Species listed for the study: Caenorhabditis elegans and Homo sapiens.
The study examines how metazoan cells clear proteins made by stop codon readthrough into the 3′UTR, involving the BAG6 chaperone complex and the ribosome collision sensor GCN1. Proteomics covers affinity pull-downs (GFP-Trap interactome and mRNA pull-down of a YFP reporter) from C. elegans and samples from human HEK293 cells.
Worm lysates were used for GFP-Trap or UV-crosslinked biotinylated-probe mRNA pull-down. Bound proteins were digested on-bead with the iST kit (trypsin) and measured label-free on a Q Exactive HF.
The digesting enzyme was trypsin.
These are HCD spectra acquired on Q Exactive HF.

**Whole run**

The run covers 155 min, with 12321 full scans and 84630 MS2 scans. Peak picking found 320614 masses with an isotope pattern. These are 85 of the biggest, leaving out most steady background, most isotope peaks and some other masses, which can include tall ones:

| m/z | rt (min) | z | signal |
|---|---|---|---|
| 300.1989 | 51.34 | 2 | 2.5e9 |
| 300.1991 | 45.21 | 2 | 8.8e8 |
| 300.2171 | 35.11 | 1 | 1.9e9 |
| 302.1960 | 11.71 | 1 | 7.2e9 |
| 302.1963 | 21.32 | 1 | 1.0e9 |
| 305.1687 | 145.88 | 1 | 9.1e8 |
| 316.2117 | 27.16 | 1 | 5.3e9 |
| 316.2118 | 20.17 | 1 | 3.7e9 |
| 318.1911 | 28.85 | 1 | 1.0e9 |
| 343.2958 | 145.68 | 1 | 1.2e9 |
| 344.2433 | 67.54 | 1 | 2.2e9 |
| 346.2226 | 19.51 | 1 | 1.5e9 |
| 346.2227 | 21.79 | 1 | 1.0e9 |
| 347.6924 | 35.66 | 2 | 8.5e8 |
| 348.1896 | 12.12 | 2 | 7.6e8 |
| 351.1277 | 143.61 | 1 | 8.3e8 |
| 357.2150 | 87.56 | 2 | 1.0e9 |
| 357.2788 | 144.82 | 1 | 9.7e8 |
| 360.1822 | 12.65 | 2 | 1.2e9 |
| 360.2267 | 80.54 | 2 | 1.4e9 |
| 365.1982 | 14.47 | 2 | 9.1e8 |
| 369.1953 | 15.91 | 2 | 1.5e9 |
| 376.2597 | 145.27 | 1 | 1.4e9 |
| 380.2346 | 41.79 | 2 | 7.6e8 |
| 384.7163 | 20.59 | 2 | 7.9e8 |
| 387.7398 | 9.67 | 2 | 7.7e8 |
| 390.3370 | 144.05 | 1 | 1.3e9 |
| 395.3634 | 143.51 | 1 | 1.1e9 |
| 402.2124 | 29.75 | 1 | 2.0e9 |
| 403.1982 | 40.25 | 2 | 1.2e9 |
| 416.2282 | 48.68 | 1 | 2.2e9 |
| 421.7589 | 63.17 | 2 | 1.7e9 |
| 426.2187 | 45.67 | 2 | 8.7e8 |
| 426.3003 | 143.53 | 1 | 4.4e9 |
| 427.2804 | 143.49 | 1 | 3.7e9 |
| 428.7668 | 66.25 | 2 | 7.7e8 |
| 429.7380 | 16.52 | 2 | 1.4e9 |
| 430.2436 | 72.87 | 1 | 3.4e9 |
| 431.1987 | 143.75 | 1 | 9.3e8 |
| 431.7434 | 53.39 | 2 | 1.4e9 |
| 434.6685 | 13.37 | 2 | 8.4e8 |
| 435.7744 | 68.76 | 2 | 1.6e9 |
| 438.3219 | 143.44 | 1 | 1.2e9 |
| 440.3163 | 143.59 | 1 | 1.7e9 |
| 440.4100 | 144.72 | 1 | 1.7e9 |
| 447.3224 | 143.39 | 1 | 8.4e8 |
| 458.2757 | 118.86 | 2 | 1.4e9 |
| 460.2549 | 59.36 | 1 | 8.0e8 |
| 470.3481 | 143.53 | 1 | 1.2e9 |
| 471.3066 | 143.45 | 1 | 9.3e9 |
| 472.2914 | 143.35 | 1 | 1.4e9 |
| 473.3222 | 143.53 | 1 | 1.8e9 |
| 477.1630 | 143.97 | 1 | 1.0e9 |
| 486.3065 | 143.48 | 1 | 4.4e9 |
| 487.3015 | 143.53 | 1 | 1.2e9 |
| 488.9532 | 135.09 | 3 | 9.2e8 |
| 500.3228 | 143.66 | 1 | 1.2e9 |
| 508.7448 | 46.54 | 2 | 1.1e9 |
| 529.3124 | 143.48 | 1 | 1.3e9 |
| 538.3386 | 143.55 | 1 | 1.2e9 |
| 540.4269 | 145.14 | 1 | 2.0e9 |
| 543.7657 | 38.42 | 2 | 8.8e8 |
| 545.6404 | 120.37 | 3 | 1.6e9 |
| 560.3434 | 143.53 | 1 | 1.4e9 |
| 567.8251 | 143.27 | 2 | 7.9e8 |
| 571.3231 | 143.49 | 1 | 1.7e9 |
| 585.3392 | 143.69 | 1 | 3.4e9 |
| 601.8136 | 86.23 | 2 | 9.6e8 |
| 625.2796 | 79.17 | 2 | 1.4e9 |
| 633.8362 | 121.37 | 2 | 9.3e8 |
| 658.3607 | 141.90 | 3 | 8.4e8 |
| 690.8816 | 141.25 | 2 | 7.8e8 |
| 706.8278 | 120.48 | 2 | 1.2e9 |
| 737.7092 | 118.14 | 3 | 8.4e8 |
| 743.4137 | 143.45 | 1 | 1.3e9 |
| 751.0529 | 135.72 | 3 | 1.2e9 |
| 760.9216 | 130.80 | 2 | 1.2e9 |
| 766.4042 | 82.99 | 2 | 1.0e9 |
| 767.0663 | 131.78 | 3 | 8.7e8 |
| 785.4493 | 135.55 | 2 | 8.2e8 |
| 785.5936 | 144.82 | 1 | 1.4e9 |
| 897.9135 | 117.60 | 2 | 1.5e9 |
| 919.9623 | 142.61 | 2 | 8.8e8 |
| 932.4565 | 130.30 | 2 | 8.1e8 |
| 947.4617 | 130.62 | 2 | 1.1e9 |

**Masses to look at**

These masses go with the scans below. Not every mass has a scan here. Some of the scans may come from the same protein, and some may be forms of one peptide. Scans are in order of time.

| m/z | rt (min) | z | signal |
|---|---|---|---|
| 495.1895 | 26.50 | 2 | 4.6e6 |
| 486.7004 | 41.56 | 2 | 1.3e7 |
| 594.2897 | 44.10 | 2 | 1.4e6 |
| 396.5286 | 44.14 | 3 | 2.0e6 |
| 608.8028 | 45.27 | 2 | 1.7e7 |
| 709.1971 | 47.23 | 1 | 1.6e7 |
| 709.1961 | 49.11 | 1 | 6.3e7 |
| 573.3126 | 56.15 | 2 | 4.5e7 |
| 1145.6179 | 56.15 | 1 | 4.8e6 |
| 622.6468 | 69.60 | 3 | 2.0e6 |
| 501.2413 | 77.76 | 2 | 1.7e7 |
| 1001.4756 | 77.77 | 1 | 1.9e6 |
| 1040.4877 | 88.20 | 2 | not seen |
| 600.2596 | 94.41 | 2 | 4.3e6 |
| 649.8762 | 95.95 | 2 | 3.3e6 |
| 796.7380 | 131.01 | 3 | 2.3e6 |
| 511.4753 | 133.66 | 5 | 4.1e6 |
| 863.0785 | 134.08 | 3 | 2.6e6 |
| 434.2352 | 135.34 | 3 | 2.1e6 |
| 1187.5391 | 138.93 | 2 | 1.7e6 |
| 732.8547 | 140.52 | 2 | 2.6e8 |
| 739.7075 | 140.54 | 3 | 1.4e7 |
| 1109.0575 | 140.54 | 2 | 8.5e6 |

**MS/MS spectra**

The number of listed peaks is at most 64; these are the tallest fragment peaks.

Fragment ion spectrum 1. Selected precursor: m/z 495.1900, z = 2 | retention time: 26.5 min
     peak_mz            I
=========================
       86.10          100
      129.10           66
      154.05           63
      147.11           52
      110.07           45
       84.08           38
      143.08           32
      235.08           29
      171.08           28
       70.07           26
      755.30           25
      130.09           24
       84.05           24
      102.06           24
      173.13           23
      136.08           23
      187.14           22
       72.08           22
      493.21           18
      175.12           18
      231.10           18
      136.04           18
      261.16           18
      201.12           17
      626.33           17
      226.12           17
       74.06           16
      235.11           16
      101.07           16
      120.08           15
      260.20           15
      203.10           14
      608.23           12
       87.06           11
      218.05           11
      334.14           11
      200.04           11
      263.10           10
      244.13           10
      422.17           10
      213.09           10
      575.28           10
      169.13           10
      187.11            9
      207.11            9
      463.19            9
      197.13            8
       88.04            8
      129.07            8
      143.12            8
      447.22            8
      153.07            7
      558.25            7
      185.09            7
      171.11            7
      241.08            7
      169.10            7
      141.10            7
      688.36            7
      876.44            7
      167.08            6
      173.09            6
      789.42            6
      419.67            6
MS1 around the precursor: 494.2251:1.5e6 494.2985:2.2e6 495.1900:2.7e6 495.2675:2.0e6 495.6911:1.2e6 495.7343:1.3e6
Peaks accounted for: 147.11 (y1 +K) | 422.17 (y3 +C[Carbamidomethyl]N[Deamidated]) | 493.21 (y4 +A) | 608.23 (y5 +D) | 755.30 (y6 +F) | 235.08 (b2 +SM[Oxidation]) | 129.10 (y1-H2O) | 130.09 (y1-NH3) | 244.13 (y2-H2O) | 171.08 (b2-CH4SO) | 463.19 (prec-CH4SO^2) | 84.08 (immonium K-NH3) | 88.04 (immonium D) | 120.08 (immonium F)
Top hit: SM[Oxidation]FDAC[Carbamidomethyl]N[Deamidated]K
ID confidence: almost certain, 98%
From: ATP synthase F(0) complex subunit B1, mitochondrial (asb-1, Q20053)

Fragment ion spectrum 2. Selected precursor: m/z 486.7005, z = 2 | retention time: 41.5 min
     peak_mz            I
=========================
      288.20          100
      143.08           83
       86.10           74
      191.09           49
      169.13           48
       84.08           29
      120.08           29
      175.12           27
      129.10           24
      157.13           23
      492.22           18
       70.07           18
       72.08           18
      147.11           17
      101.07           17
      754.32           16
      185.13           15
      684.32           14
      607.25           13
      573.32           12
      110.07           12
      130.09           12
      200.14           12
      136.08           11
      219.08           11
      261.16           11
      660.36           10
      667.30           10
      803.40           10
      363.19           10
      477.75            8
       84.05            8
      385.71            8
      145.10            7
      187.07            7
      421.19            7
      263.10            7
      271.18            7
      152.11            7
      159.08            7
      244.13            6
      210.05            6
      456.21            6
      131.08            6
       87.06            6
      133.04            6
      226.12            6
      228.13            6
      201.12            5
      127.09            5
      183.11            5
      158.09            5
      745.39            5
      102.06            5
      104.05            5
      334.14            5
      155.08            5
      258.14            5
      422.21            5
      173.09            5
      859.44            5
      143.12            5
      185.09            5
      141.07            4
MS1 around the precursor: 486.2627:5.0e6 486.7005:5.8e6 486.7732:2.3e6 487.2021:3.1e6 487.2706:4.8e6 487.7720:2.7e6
Peaks accounted for: 147.11 (y1 +K) | 261.16 (y2 +N) | 421.19 (y3 +C[Carbamidomethyl]) | 492.22 (y4 +A) | 607.25 (y5 +D) | 754.32 (y6 +F) | 219.08 (b2 +SM) | 129.10 (y1-H2O) | 130.09 (y1-NH3) | 244.13 (y2-NH3) | 191.09 (a2) | 334.14 (int FDA) | 84.08 (immonium K-NH3) | 87.06 (immonium N) | 104.05 (immonium M) | 120.08 (immonium F) | 133.04 (immonium C(cam))
Top hit: SMFDAC[Carbamidomethyl]NK
ID confidence: almost certain, 99%
From: ATP synthase F(0) complex subunit B1, mitochondrial (asb-1, Q20053)

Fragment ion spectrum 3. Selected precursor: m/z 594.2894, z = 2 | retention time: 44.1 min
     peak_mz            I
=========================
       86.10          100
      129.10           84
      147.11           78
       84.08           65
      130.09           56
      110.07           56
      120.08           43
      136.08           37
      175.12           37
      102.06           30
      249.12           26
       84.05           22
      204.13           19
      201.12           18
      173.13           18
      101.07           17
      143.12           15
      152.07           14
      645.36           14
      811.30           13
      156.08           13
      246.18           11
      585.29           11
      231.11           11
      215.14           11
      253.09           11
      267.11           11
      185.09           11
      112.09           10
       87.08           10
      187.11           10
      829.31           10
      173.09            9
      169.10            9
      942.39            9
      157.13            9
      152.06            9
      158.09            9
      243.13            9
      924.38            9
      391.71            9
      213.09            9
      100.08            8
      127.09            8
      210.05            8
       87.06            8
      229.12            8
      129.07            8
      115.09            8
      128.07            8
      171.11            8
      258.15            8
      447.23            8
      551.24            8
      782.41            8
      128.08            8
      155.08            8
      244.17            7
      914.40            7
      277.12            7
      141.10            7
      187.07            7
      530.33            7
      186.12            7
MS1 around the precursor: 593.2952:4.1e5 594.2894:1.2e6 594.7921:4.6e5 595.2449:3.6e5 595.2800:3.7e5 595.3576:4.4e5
Peaks accounted for: 147.11 (y1 +K) | 246.18 (y2 +V) | 530.33 (y5 +GNL) | 645.36 (y6 +N[Deamidated]) | 782.41 (y7 +H) | 391.71 (y7^2) | 277.12 (b2 +EF) | 829.31 (b7) | 942.39 (b8 +L) | 129.10 (y1-H2O) | 130.09 (y1-NH3) | 447.23 (y8-H2O^2) | 811.30 (b7-H2O) | 924.38 (b8-H2O) | 102.06 (a1) | 249.12 (a2) | 914.40 (a8) | 585.29 (prec-H2O^2) | 253.09 (int HN[Deamidated]) | 267.11 (int EH) | 84.05 (immonium E-H2O) | 84.08 (immonium K-NH3) | 86.10 (immonium L/I) | 87.06 (immonium N) | 110.07 (immonium H) | 120.08 (immonium F)
Top hit: EFEHN[Deamidated]GNLVK
ID confidence: highly likely, 95%
From: Beta-lactamase-related domain-containing protein (lact-4, Q21523)

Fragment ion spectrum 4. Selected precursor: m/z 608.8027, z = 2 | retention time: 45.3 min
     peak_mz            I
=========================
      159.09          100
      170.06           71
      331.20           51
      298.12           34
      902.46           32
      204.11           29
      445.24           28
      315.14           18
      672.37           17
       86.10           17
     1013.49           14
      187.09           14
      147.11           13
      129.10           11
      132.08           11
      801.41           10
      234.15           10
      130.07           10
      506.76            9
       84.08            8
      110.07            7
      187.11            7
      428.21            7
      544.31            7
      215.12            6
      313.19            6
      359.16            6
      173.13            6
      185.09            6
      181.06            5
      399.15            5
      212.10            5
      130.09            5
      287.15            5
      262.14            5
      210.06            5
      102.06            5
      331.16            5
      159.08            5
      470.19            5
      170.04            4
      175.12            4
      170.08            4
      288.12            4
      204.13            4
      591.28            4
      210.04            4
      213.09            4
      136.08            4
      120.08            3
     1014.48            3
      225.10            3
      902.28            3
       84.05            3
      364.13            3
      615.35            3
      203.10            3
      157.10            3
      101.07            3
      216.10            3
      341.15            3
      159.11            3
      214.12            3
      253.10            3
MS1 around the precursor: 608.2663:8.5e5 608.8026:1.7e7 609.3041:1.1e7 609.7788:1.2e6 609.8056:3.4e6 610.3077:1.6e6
Peaks accounted for: 147.11 (y1 +K) | 234.15 (y2 +S) | 331.20 (y3 +P) | 445.24 (y4 +N) | 544.31 (y5 +V) | 615.35 (y6 +A) | 672.37 (y7 +G) | 801.41 (y8 +E) | 902.46 (y9 +T) | 315.14 (b2 +WQ) | 129.10 (y1-H2O) | 130.09 (y1-NH3) | 313.19 (y3-H2O) | 428.21 (y4-NH3) | 1013.49 (y10-NH3) | 506.76 (y10-H2O^2) | 298.12 (b2-NH3) | 287.15 (a2) | 157.10 (int PS-CO) | 185.09 (int PS) | 212.10 (int NP) | 214.12 (int VN) | 341.15 (int QTE-H2O) | 359.16 (int QTE) | 84.05 (immonium E-H2O) | 84.08 (immonium K-NH3) | 101.07 (immonium Q) | 102.06 (immonium E) | 159.09 (immonium W)
Top hit: WQTEGAVNPSK
ID confidence: almost certain, 99%
From: C-type lectin domain-containing protein 88 (clec-88, Q86NG3)

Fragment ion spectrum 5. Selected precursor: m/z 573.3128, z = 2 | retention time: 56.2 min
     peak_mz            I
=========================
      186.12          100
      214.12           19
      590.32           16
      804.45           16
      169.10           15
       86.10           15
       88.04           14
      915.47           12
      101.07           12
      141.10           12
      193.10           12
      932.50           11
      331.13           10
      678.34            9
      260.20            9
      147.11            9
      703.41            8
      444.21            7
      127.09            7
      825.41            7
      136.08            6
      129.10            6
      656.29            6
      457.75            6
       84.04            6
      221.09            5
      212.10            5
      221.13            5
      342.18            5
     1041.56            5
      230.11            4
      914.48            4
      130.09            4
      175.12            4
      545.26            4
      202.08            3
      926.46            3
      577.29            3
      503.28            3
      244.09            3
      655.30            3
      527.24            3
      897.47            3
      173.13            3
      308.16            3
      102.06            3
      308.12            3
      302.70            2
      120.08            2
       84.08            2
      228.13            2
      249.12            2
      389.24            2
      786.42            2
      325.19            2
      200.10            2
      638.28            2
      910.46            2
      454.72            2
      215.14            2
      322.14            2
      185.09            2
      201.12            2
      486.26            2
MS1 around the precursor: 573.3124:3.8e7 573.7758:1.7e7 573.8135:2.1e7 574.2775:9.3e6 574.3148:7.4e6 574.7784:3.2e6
Peaks accounted for: 147.11 (y1 +K) | 260.20 (y2 +I) | 389.24 (y3 +E) | 503.28 (y4 +N) | 590.32 (y5 +S) | 703.41 (y6 +I) | 804.45 (y7 +T) | 932.50 (y8 +Q) | 214.12 (b2 +NV) | 342.18 (b3 +Q) | 129.10 (y1-H2O) | 130.09 (y1-NH3) | 486.26 (y4-NH3) | 914.48 (y8-H2O) | 915.47 (y8-NH3) | 457.75 (y8-H2O^2) | 186.12 (a2) | 173.13 (int IS-CO) | 201.12 (int IS) | 202.08 (int SN) | 212.10 (int QT-H2O) | 215.14 (int TI) | 228.13 (int VQ) | 230.11 (int QT) | 244.09 (int NE) | 331.13 (int SNE) | 444.21 (int ISNE) | 84.04 (immonium E-H2O) | 84.08 (immonium K-NH3) | 86.10 (immonium L/I) | 101.07 (immonium Q) | 102.06 (immonium E)
Top hit: NVQTISNEIK
ID confidence: almost certain, 99%
From: ATP synthase F(0) complex subunit B1, mitochondrial (asb-1, Q20053)
Probably mixed in: GYTFTTTAER [z=2] - 175.12 (y1) | 221.09 (b2) | 322.14 (b3) | 577.29 (y5) | 678.34 (y6) | 825.41 (y7) | 926.46 (y8)

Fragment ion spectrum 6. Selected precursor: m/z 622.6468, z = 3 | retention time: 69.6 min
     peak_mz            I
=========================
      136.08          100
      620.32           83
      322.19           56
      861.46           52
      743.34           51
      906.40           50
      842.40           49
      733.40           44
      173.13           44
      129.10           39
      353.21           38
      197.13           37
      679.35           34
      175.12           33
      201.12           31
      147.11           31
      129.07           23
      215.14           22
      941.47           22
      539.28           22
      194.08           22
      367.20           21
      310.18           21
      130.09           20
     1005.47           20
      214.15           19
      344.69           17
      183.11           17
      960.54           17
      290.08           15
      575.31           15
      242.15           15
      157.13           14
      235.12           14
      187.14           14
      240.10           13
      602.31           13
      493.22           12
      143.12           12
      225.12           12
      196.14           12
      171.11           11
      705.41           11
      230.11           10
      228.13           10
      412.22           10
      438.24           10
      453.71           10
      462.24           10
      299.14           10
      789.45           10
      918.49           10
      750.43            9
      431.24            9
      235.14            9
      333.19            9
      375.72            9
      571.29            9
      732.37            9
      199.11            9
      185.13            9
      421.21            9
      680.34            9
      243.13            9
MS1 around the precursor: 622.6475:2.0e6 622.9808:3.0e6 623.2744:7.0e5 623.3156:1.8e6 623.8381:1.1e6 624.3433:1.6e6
Peaks accounted for: 147.11 (y1 +K) | 310.18 (y2 +Y) | 438.24 (y3 +Q) | 539.28 (y4 +T) | 743.34 (y6 +GM[Oxidation]) | 906.40 (y7 +Y) | 453.71 (y7^2) | 1005.47 (y8 +V) | 185.13 (b2 +LA) | 322.19 (b3 +H) | 620.32 (b6 +PSN) | 733.40 (b7 +L) | 367.20 (b7^2) | 861.46 (b8 +Q) | 431.24 (b8^2) | 960.54 (b9 +V) | 129.10 (y1-H2O) | 130.09 (y1-NH3) | 421.21 (y3-NH3) | 679.35 (y6-CH4SO) | 842.40 (y7-CH4SO) | 941.47 (y8-CH4SO) | 602.31 (b6-H2O) | 157.13 (a2) | 214.15 (int LQ-CO) | 228.13 (int NL) | 230.11 (int TQ) | 235.12 (int HP) | 242.15 (int LQ) | 299.14 (int PSN) | 412.22 (int PSNL) | 136.08 (immonium Y)
Top hit: LAHPSNLQVYGM[Oxidation]TQYK
ID confidence: almost certain, 99%
From: 2,3-bisphosphoglycerate-independent phosphoglycerate mutase (ipgm-1, G5EFZ1)

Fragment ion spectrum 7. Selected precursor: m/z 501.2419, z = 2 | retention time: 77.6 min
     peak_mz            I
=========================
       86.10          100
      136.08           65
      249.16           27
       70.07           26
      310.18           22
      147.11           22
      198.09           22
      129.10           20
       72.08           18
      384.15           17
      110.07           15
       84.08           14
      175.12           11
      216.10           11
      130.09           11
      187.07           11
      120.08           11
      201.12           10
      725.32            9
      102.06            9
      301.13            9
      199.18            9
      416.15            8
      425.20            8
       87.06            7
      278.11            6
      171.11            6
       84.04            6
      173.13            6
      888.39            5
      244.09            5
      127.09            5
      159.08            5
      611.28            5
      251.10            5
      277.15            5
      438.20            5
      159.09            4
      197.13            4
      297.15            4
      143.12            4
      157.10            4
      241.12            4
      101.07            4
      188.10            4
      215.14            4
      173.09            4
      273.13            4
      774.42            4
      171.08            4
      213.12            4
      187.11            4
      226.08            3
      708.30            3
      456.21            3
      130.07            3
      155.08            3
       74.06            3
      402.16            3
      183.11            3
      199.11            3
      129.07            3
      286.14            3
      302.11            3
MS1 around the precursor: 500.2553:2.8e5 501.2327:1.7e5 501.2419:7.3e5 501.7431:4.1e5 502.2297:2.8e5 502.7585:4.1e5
Peaks accounted for: 147.11 (y1 +K) | 310.18 (y2 +Y) | 425.20 (y3 +D) | 611.28 (y4 +W) | 725.32 (y5 +N) | 888.39 (y6 +Y) | 277.15 (b2 +LY) | 129.10 (y1-H2O) | 130.09 (y1-NH3) | 708.30 (y5-NH3) | 249.16 (a2) | 273.13 (int NW-CO) | 278.11 (int YN) | 301.13 (int NW) | 302.11 (int WD) | 416.15 (int NWD) | 84.08 (immonium K-NH3) | 86.10 (immonium L/I) | 87.06 (immonium N) | 136.08 (immonium Y) | 159.09 (immonium W)
Top hit: LYNWDYK
ID confidence: almost certain, 99%
From: C-type lectin domain-containing protein 88 (clec-88, Q86NG3)

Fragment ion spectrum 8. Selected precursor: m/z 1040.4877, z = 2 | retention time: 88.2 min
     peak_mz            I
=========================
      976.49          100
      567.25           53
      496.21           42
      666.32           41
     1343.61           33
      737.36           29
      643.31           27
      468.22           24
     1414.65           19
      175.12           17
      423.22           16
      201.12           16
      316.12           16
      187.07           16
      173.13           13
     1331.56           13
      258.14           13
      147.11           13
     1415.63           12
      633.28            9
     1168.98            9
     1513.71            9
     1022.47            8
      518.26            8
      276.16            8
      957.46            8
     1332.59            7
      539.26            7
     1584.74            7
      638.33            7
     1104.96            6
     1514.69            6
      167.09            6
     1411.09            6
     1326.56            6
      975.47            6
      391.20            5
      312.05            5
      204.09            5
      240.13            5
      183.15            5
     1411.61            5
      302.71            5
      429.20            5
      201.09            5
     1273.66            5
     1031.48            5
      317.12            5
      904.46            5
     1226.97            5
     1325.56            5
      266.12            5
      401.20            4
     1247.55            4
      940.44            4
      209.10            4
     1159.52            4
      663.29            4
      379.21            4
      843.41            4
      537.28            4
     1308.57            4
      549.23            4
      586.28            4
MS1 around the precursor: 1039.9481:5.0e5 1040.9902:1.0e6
Peaks accounted for: 147.11 (y1 +K) | 276.16 (y2 +E) | 423.22 (y3 +F) | 586.28 (y4 +Y) | 643.31 (y5 +G) | 957.46 (y8 +NSI) | 1159.52 (y10 +SD) | 1343.61 (y12 +PS) | 1414.65 (y13 +A) | 1513.71 (y14 +V) | 1584.74 (y15 +A) | 940.44 (y18^2 +TGH) | 258.14 (y2-H2O) | 1326.56 (y12-NH3) | 663.29 (y12-H2O^2) | 1031.48 (prec-NH3^2) | 266.12 (int GHA) | 379.21 (int HAVA)
Top hit: GAATGHAVAPSSDNSIGYFEK isolated at M+1
ID confidence: highly likely, 90%
From: ATP synthase F(0) complex subunit B1, mitochondrial (asb-1, Q20053)

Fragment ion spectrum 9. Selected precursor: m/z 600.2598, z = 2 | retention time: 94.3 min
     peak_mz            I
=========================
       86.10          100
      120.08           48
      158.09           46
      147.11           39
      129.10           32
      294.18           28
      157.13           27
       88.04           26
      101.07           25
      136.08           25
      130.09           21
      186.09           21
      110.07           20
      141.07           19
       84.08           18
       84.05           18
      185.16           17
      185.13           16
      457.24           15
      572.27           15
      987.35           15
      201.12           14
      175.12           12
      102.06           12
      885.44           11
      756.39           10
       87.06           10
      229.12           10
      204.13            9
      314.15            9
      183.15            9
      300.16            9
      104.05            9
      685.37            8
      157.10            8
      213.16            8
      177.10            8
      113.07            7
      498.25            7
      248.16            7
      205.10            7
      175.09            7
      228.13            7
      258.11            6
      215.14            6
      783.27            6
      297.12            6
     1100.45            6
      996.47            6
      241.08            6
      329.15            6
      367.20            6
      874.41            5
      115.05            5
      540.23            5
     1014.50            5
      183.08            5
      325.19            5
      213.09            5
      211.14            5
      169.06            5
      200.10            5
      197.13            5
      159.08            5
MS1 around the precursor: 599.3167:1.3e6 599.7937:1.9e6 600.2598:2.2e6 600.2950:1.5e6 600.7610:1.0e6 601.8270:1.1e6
Peaks accounted for: none
Top hit: unassigned
Some peaks fit a peptide that may have been co-isolated: NAQEALDYFK [z=2] - 147.11 (y1) | 186.09 (b2) | 294.18 (y2) | 314.15 (b3) | 457.24 (y3) | 572.27 (y4) | 756.39 (y6) | 885.44 (y7)

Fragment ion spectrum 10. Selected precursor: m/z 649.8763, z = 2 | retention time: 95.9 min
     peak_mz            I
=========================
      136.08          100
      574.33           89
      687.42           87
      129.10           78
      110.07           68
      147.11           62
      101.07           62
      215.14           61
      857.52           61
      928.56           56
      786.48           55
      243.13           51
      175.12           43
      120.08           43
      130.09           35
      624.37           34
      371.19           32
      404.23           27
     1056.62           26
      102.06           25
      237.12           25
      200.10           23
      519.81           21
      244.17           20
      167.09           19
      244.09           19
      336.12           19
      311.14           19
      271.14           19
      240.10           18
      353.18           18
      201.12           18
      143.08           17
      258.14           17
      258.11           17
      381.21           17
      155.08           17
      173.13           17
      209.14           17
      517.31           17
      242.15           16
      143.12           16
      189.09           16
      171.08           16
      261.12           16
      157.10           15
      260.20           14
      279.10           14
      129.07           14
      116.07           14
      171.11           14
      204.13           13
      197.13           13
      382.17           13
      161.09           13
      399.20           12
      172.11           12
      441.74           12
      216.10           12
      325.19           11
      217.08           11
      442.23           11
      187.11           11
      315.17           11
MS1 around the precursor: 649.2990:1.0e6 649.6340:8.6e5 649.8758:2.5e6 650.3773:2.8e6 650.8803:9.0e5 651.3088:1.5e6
Peaks accounted for: 175.12 (y1 +R) | 404.23 (y4 +GTA) | 517.31 (y5 +I) | 574.33 (y6 +G) | 687.42 (y7 +L) | 786.48 (y8 +V) | 857.52 (y9 +A) | 928.56 (y10 +A) | 1056.62 (y11 +Q) | 243.13 (b2 +LE) | 371.19 (b3 +Q) | 442.23 (b4 +A) | 519.81 (y11-H2O^2) | 353.18 (b3-H2O) | 215.14 (a2) | 242.15 (int AAV) | 271.14 (int QAA) | 101.07 (immonium Q) | 102.06 (immonium E)
Top hit: LEQAAVLGIGTAR
ID confidence: almost certain, 99%
From: Beta-lactamase-related domain-containing protein (lact-4, Q21523)

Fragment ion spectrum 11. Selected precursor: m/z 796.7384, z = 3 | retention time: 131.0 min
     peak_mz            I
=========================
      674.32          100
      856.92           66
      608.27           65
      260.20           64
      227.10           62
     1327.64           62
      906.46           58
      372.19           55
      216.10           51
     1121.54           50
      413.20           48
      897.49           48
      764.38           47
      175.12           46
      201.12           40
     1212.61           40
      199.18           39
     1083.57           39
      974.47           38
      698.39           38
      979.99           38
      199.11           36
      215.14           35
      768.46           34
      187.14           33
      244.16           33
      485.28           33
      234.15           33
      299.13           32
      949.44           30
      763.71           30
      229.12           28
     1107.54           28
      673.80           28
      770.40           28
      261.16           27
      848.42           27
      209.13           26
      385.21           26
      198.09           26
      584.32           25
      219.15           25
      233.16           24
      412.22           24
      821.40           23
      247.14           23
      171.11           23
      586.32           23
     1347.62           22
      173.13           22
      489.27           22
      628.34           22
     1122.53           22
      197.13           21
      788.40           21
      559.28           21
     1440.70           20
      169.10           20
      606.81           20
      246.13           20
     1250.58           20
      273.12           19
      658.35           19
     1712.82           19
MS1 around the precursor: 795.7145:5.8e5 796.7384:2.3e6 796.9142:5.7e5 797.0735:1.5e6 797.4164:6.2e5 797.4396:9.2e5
Peaks accounted for: 234.15 (y2 +SK) | 584.32 (y5 +RGH) | 768.46 (y7 +AI) | 897.49 (y8 +E) | 1083.57 (y9 +W) | 1212.61 (y10 +E) | 606.81 (y10^2) | 1327.64 (y11 +D) | 1440.70 (y12 +I) | 764.38 (y13^2 +S) | 821.40 (y14^2 +N) | 1712.82 (y15 +A) | 856.92 (y15^2) | 906.46 (y16^2 +V) | 979.99 (y17^2 +F) | 216.10 (b2 +QS) | 1121.54 (b20^2) | 848.42 (y15-NH3^2) | 198.09 (b2-H2O) | 299.13 (b3-H2O) | 412.22 (b4-H2O) | 413.20 (b4-NH3) | 559.28 (b5-H2O) | 658.35 (b6-H2O) | 273.12 (int ANS) | 372.19 (int VANS)
Top hit: QSTLFVANSIDEWEAIRGHSK
ID confidence: almost certain, 99%
From: C-type lectin domain-containing protein 88 (clec-88, Q86NG3)

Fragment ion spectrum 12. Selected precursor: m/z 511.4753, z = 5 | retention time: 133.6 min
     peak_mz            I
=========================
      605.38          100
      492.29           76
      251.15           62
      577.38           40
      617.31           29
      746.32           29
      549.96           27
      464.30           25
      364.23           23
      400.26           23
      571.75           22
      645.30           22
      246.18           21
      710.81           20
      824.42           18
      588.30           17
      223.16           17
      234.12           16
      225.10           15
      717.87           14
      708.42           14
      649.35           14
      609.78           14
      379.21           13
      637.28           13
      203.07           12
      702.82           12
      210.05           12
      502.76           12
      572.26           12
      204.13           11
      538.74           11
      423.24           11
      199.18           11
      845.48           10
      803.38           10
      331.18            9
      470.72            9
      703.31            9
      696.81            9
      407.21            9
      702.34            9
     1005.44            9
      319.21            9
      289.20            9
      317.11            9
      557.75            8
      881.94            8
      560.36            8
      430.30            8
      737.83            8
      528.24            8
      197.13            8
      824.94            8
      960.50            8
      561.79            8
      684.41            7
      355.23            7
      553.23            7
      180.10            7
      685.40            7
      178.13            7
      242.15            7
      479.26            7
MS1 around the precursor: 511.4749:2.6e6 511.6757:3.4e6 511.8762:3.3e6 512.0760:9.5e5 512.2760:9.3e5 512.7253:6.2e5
Peaks accounted for: 246.18 (y2 +VK) | 430.30 (y4 +AL) | 577.38 (y5 +F) | 708.42 (y6 +M) | 845.48 (y7 +H) | 423.24 (y7^2) | 960.50 (y8 +D) | 649.35 (y11^2 +SHI) | 717.87 (y12^2 +H) | 824.42 (y15^2 +GGV) | 549.96 (y15^3) | 881.94 (y16^2 +D) | 588.30 (y16^3) | 617.31 (y17^3 +S) | 251.15 (b2 +LH) | 364.23 (b3 +L) | 492.29 (b5 +AG) | 605.38 (b6 +L) | 223.16 (a2) | 464.30 (a5) | 203.07 (int SD) | 225.10 (int HS) | 242.15 (int LAG) | 317.11 (int SDGG) | 355.23 (int LAGL) | 379.21 (int HLAG)
Top hit: LHLAGLVSDGGVHSHIDHMFALVK
ID confidence: almost certain, 99%
From: 2,3-bisphosphoglycerate-independent phosphoglycerate mutase (ipgm-1, G5EFZ1)

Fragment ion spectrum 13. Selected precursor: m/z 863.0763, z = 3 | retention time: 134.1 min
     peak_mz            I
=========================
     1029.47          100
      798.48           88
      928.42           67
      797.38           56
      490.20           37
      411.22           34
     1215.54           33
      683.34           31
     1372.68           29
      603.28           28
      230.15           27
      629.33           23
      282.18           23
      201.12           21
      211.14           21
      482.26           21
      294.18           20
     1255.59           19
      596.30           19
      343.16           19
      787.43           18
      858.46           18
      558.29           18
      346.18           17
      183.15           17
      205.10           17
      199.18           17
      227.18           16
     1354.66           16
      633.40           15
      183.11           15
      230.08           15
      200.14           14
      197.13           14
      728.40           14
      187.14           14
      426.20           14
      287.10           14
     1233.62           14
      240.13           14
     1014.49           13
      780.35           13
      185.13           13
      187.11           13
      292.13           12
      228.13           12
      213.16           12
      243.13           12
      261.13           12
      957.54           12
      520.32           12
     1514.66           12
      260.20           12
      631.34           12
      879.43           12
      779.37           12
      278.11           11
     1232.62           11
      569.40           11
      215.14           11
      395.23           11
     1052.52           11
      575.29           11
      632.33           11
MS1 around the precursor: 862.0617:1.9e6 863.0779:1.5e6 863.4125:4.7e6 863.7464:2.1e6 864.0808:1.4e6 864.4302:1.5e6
Peaks accounted for: 294.18 (y2 +FK) | 395.23 (y3 +T) | 482.26 (y4 +S) | 596.30 (y5 +N) | 683.34 (y6 +S) | 797.38 (y7 +N) | 928.42 (y8 +M) | 1029.47 (y9 +T) | 1215.54 (y10 +W) | 230.15 (b2 +TK) | 787.43 (b7) | 957.54 (b9 +AV) | 1372.68 (b13) | 779.37 (y7-H2O) | 780.35 (y7-NH3) | 1354.66 (b13-H2O) | 282.18 (int PAL) | 287.10 (int NGD) | 411.22 (int PALE) | 558.29 (int PALEF) | 629.33 (int PALEFA)
Top hit: TKPALEFAVNGDEWTMNSNSTFK
ID confidence: almost certain, 99%
From: Fatty acid-binding protein homolog 9 (lbp-9, Q965W1)

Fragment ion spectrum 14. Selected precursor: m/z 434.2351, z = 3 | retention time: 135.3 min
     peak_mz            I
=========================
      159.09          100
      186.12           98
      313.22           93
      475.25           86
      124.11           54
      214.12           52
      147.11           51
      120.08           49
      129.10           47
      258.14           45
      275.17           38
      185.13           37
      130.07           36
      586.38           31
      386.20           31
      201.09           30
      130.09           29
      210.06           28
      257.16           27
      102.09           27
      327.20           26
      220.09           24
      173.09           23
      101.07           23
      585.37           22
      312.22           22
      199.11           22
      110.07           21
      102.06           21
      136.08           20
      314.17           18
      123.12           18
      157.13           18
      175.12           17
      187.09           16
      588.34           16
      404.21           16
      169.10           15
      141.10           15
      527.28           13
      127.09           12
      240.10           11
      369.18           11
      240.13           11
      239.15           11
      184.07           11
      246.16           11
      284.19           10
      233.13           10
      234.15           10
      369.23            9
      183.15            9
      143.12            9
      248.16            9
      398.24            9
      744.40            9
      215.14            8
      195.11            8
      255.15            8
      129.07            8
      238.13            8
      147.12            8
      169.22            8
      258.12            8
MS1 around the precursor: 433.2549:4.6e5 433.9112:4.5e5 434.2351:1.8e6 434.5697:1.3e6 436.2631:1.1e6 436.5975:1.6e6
Peaks accounted for: 147.11 (y1 +K) | 275.17 (y2 +Q) | 404.21 (y3 +E) | 475.25 (y4 +A) | 238.13 (y4^2) | 588.34 (y5 +L) | 214.12 (b2 +NV) | 327.20 (b3 +L) | 398.24 (b4 +A) | 527.28 (b5 +E) | 129.10 (y1-H2O) | 130.09 (y1-NH3) | 257.16 (y2-H2O) | 258.14 (y2-NH3) | 386.20 (y3-H2O) | 186.12 (a2) | 314.17 (int LAE) | 101.07 (immonium Q) | 102.06 (immonium E) | 159.09 (immonium W)
Top hit: NVLAEWLAEQK
ID confidence: almost certain, 99%
From: 2,3-bisphosphoglycerate-independent phosphoglycerate mutase (ipgm-1, G5EFZ1)

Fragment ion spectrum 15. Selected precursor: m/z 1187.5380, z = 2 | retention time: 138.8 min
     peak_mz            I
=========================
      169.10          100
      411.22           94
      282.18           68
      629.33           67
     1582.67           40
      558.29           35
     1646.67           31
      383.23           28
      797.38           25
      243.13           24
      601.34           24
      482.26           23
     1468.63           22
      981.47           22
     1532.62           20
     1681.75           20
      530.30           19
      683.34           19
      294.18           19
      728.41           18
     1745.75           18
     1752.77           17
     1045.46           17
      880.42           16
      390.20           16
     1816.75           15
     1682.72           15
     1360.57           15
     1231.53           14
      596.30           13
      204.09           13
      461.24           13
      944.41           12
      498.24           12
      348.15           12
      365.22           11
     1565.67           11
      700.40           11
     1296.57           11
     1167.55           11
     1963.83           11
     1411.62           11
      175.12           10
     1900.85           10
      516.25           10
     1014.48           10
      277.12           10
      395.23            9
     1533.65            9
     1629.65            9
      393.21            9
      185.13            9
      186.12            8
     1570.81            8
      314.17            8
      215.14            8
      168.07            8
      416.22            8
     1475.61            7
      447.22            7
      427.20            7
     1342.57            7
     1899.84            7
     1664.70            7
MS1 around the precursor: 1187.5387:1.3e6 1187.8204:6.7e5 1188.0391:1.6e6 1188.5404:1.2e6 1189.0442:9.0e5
Against scan 13, the neutral mass is about 213.15 Da lighter. Recurring here: that scan's y2, y3, y4, y5, y6 and y7.
Peaks accounted for: 294.18 (y2 +FK) | 395.23 (y3 +T) | 482.26 (y4 +S) | 596.30 (y5 +N) | 683.34 (y6 +S) | 797.38 (y7 +N) | 944.41 (y8 +M[Oxidation]) | 1045.46 (y9 +T) | 1231.53 (y10 +W) | 1360.57 (y11 +E) | 1475.61 (y12 +D) | 1532.62 (y13 +G) | 1646.67 (y14 +N) | 1745.75 (y15 +V) | 1963.83 (y17 +FA) | 169.10 (b2 +PA) | 282.18 (b3 +L) | 411.22 (b4 +E) | 558.29 (b5 +F) | 629.33 (b6 +A) | 728.41 (b7 +V) | 1014.48 (b10 +NGD) | 880.42 (y8-CH4SO) | 1167.55 (y10-CH4SO) | 1342.57 (y11-H2O) | 1411.62 (y12-CH4SO) | 1468.63 (y13-CH4SO) | 1582.67 (y14-CH4SO) | 1629.65 (y14-NH3) | 1681.75 (y15-CH4SO) | 1752.77 (y16-CH4SO) | 393.21 (b4-H2O) | 383.23 (a4) | 530.30 (a5) | 601.34 (a6) | 700.40 (a7) | 185.13 (int AL) | 215.14 (int LE-CO) | 243.13 (int LE) | 277.12 (int EF) | 314.17 (int ALE) | 348.15 (int EFA) | 390.20 (int LEF) | 447.22 (int EFAV) | 461.24 (int ALEF)
Top hit: PALEFAVNGDEWTM[Oxidation]NSNSTFK
ID confidence: almost certain, 99%
From: Fatty acid-binding protein homolog 9 (lbp-9, Q965W1)

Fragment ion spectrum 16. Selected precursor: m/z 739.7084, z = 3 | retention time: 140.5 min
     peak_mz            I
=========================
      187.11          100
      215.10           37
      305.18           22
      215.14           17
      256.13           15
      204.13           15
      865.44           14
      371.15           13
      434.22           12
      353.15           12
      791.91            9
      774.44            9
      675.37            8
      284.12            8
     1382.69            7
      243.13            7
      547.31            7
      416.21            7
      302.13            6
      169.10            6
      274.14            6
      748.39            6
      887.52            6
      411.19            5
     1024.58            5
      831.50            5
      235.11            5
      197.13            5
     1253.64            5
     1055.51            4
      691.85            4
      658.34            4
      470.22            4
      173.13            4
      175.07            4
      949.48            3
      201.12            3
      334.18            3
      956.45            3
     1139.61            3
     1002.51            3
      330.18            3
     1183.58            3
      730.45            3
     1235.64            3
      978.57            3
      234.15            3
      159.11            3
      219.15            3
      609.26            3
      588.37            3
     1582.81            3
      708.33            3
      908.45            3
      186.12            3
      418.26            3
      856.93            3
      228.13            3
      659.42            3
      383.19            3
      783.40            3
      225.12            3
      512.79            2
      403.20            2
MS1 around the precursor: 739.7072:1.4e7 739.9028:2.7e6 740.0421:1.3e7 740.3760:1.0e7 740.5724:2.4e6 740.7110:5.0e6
Peaks accounted for: 204.13 (y2 +GK) | 305.18 (y3 +T) | 434.22 (y4 +E) | 547.31 (y5 +I) | 675.37 (y6 +Q) | 774.44 (y7 +V) | 887.52 (y8 +L) | 1024.58 (y9 +H) | 512.79 (y9^2) | 1139.61 (y10 +D) | 1253.64 (y11 +N) | 1382.69 (y12 +E) | 691.85 (y12^2) | 748.39 (y13^2 +I) | 1582.81 (y14 +S) | 791.91 (y14^2) | 865.44 (y15^2 +F) | 215.10 (b2 +DV) | 302.13 (b3 +S) | 186.12 (y2-H2O) | 416.21 (y4-H2O) | 658.34 (y6-NH3) | 1235.64 (y11-H2O) | 783.40 (y14-NH3^2) | 856.93 (y15-NH3^2) | 949.48 (y17-H2O^2) | 284.12 (b3-H2O) | 371.15 (b4-H2O) | 470.22 (b5-H2O) | 187.11 (a2) | 274.14 (a3) | 173.13 (int SI-CO) | 175.07 (int SS) | 201.12 (int SI) | 215.14 (int IE-CO) | 225.12 (int IE-H2O) | 228.13 (int VQ) | 235.11 (int FS) | 243.13 (int IE) | 334.18 (int SVF)
Top hit: DVSSVFSIENDHLVQIETGK
ID confidence: almost certain, 99%
From: Fatty acid-binding protein homolog 9 (lbp-9, Q965W1)

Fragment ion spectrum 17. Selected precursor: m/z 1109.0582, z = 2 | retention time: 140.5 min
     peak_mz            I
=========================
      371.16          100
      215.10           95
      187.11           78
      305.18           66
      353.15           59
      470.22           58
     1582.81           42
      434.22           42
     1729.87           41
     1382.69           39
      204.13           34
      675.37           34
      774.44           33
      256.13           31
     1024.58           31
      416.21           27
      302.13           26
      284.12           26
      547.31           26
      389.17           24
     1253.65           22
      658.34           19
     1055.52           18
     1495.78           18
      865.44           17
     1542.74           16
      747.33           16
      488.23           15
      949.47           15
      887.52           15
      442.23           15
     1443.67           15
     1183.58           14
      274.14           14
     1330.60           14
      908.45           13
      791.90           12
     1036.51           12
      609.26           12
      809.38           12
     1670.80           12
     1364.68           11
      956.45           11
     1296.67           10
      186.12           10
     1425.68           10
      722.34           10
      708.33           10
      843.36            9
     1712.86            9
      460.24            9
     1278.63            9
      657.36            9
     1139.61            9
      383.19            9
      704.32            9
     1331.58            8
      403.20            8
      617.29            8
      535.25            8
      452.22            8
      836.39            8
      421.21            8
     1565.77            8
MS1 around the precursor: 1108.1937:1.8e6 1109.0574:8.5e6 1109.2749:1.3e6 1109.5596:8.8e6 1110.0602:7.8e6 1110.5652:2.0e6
Same neutral mass as scan 16, in a different charge state and at about the same time. Shared peaks include scan 16's y8, y9, y10, y11, y12, y14, y14^2 and y15^2.
Peaks accounted for: 204.13 (y2 +GK) | 305.18 (y3 +T) | 434.22 (y4 +E) | 547.31 (y5 +I) | 675.37 (y6 +Q) | 774.44 (y7 +V) | 887.52 (y8 +L) | 1024.58 (y9 +H) | 1139.61 (y10 +D) | 1253.65 (y11 +N) | 1382.69 (y12 +E) | 1495.78 (y13 +I) | 1582.81 (y14 +S) | 791.90 (y14^2) | 1729.87 (y15 +F) | 865.44 (y15^2) | 215.10 (b2 +DV) | 302.13 (b3 +S) | 389.17 (b4 +S) | 488.23 (b5 +V) | 722.34 (b7 +FS) | 1330.60 (b12) | 1443.67 (b13 +L) | 1542.74 (b14 +V) | 1670.80 (b15 +Q) | 186.12 (y2-H2O) | 416.21 (y4-H2O) | 657.36 (y6-H2O) | 658.34 (y6-NH3) | 1364.68 (y12-H2O) | 1565.77 (y14-NH3) | 1712.86 (y15-NH3) | 949.47 (y17-H2O^2) | 284.12 (b3-H2O) | 371.16 (b4-H2O) | 470.22 (b5-H2O) | 617.29 (b6-H2O) | 704.32 (b7-H2O) | 1425.68 (b13-H2O) | 187.11 (a2) | 274.14 (a3) | 460.24 (a5) | 421.21 (int SSVF)
Top hit: DVSSVFSIENDHLVQIETGK
ID confidence: almost certain, 99%
From: Fatty acid-binding protein homolog 9 (lbp-9, Q965W1)

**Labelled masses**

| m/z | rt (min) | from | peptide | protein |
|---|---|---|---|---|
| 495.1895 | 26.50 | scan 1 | SM[Oxidation]FDAC[Carbamidomethyl]N[Deamidated]K | asb-1 |
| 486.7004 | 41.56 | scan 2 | SMFDAC[Carbamidomethyl]NK | asb-1 |
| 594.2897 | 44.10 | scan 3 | EFEHN[Deamidated]GNLVK | lact-4 |
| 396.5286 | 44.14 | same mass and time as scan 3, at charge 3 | EFEHN[Deamidated]GNLVK | lact-4 |
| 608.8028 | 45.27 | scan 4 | WQTEGAVNPSK | clec-88 |
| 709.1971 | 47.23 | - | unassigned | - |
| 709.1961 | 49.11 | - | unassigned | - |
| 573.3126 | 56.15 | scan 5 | NVQTISNEIK | asb-1 |
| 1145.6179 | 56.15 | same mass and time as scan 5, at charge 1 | NVQTISNEIK | asb-1 |
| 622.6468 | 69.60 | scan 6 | LAHPSNLQVYGM[Oxidation]TQYK | ipgm-1 |
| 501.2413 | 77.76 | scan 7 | LYNWDYK | clec-88 |
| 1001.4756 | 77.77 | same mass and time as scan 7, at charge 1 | LYNWDYK | clec-88 |
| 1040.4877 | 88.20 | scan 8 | GAATGHAVAPSSDNSIGYFEK isolated at M+1 | asb-1 |
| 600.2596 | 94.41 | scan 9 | unassigned | - |
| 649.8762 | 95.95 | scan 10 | LEQAAVLGIGTAR | lact-4 |
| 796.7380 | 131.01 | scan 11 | QSTLFVANSIDEWEAIRGHSK | clec-88 |
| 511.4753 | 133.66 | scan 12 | LHLAGLVSDGGVHSHIDHMFALVK | ipgm-1 |
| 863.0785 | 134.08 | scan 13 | TKPALEFAVNGDEWTMNSNSTFK | lbp-9 |
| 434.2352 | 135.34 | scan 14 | NVLAEWLAEQK | ipgm-1 |
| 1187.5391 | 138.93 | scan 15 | PALEFAVNGDEWTM[Oxidation]NSNSTFK | lbp-9 |
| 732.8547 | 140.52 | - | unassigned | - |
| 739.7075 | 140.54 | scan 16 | DVSSVFSIENDHLVQIETGK | lbp-9 |
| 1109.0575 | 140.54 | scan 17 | DVSSVFSIENDHLVQIETGK | lbp-9 |

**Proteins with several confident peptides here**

- Scans 1, 2, 5 and 8: 3 peptides of ATP synthase F(0) complex subunit B1, mitochondrial (asb-1, Q20053). These scans cover residues 21-41, 60-67 and 237-246 of its 301 residues.
- Scans 3 and 10: 2 peptides of Beta-lactamase-related domain-containing protein (lact-4, Q21523). These scans cover residues 303-315 and 365-374 of its 429 residues.
- Scans 4, 7 and 11: 3 peptides of C-type lectin domain-containing protein 88 (clec-88, Q86NG3). These scans cover residues 48-54, 113-133 and 157-167 of its 228 residues.
- Scans 6, 12 and 14: 3 peptides of 2,3-bisphosphoglycerate-independent phosphoglycerate mutase (ipgm-1, G5EFZ1). These scans cover residues 135-158, 307-322 and 338-348 of its 539 residues.
- Scans 13, 15, 16 and 17: 3 peptides of Fatty acid-binding protein homolog 9 (lbp-9, Q965W1). These scans cover residues 54-76 and 97-116 of its 152 residues.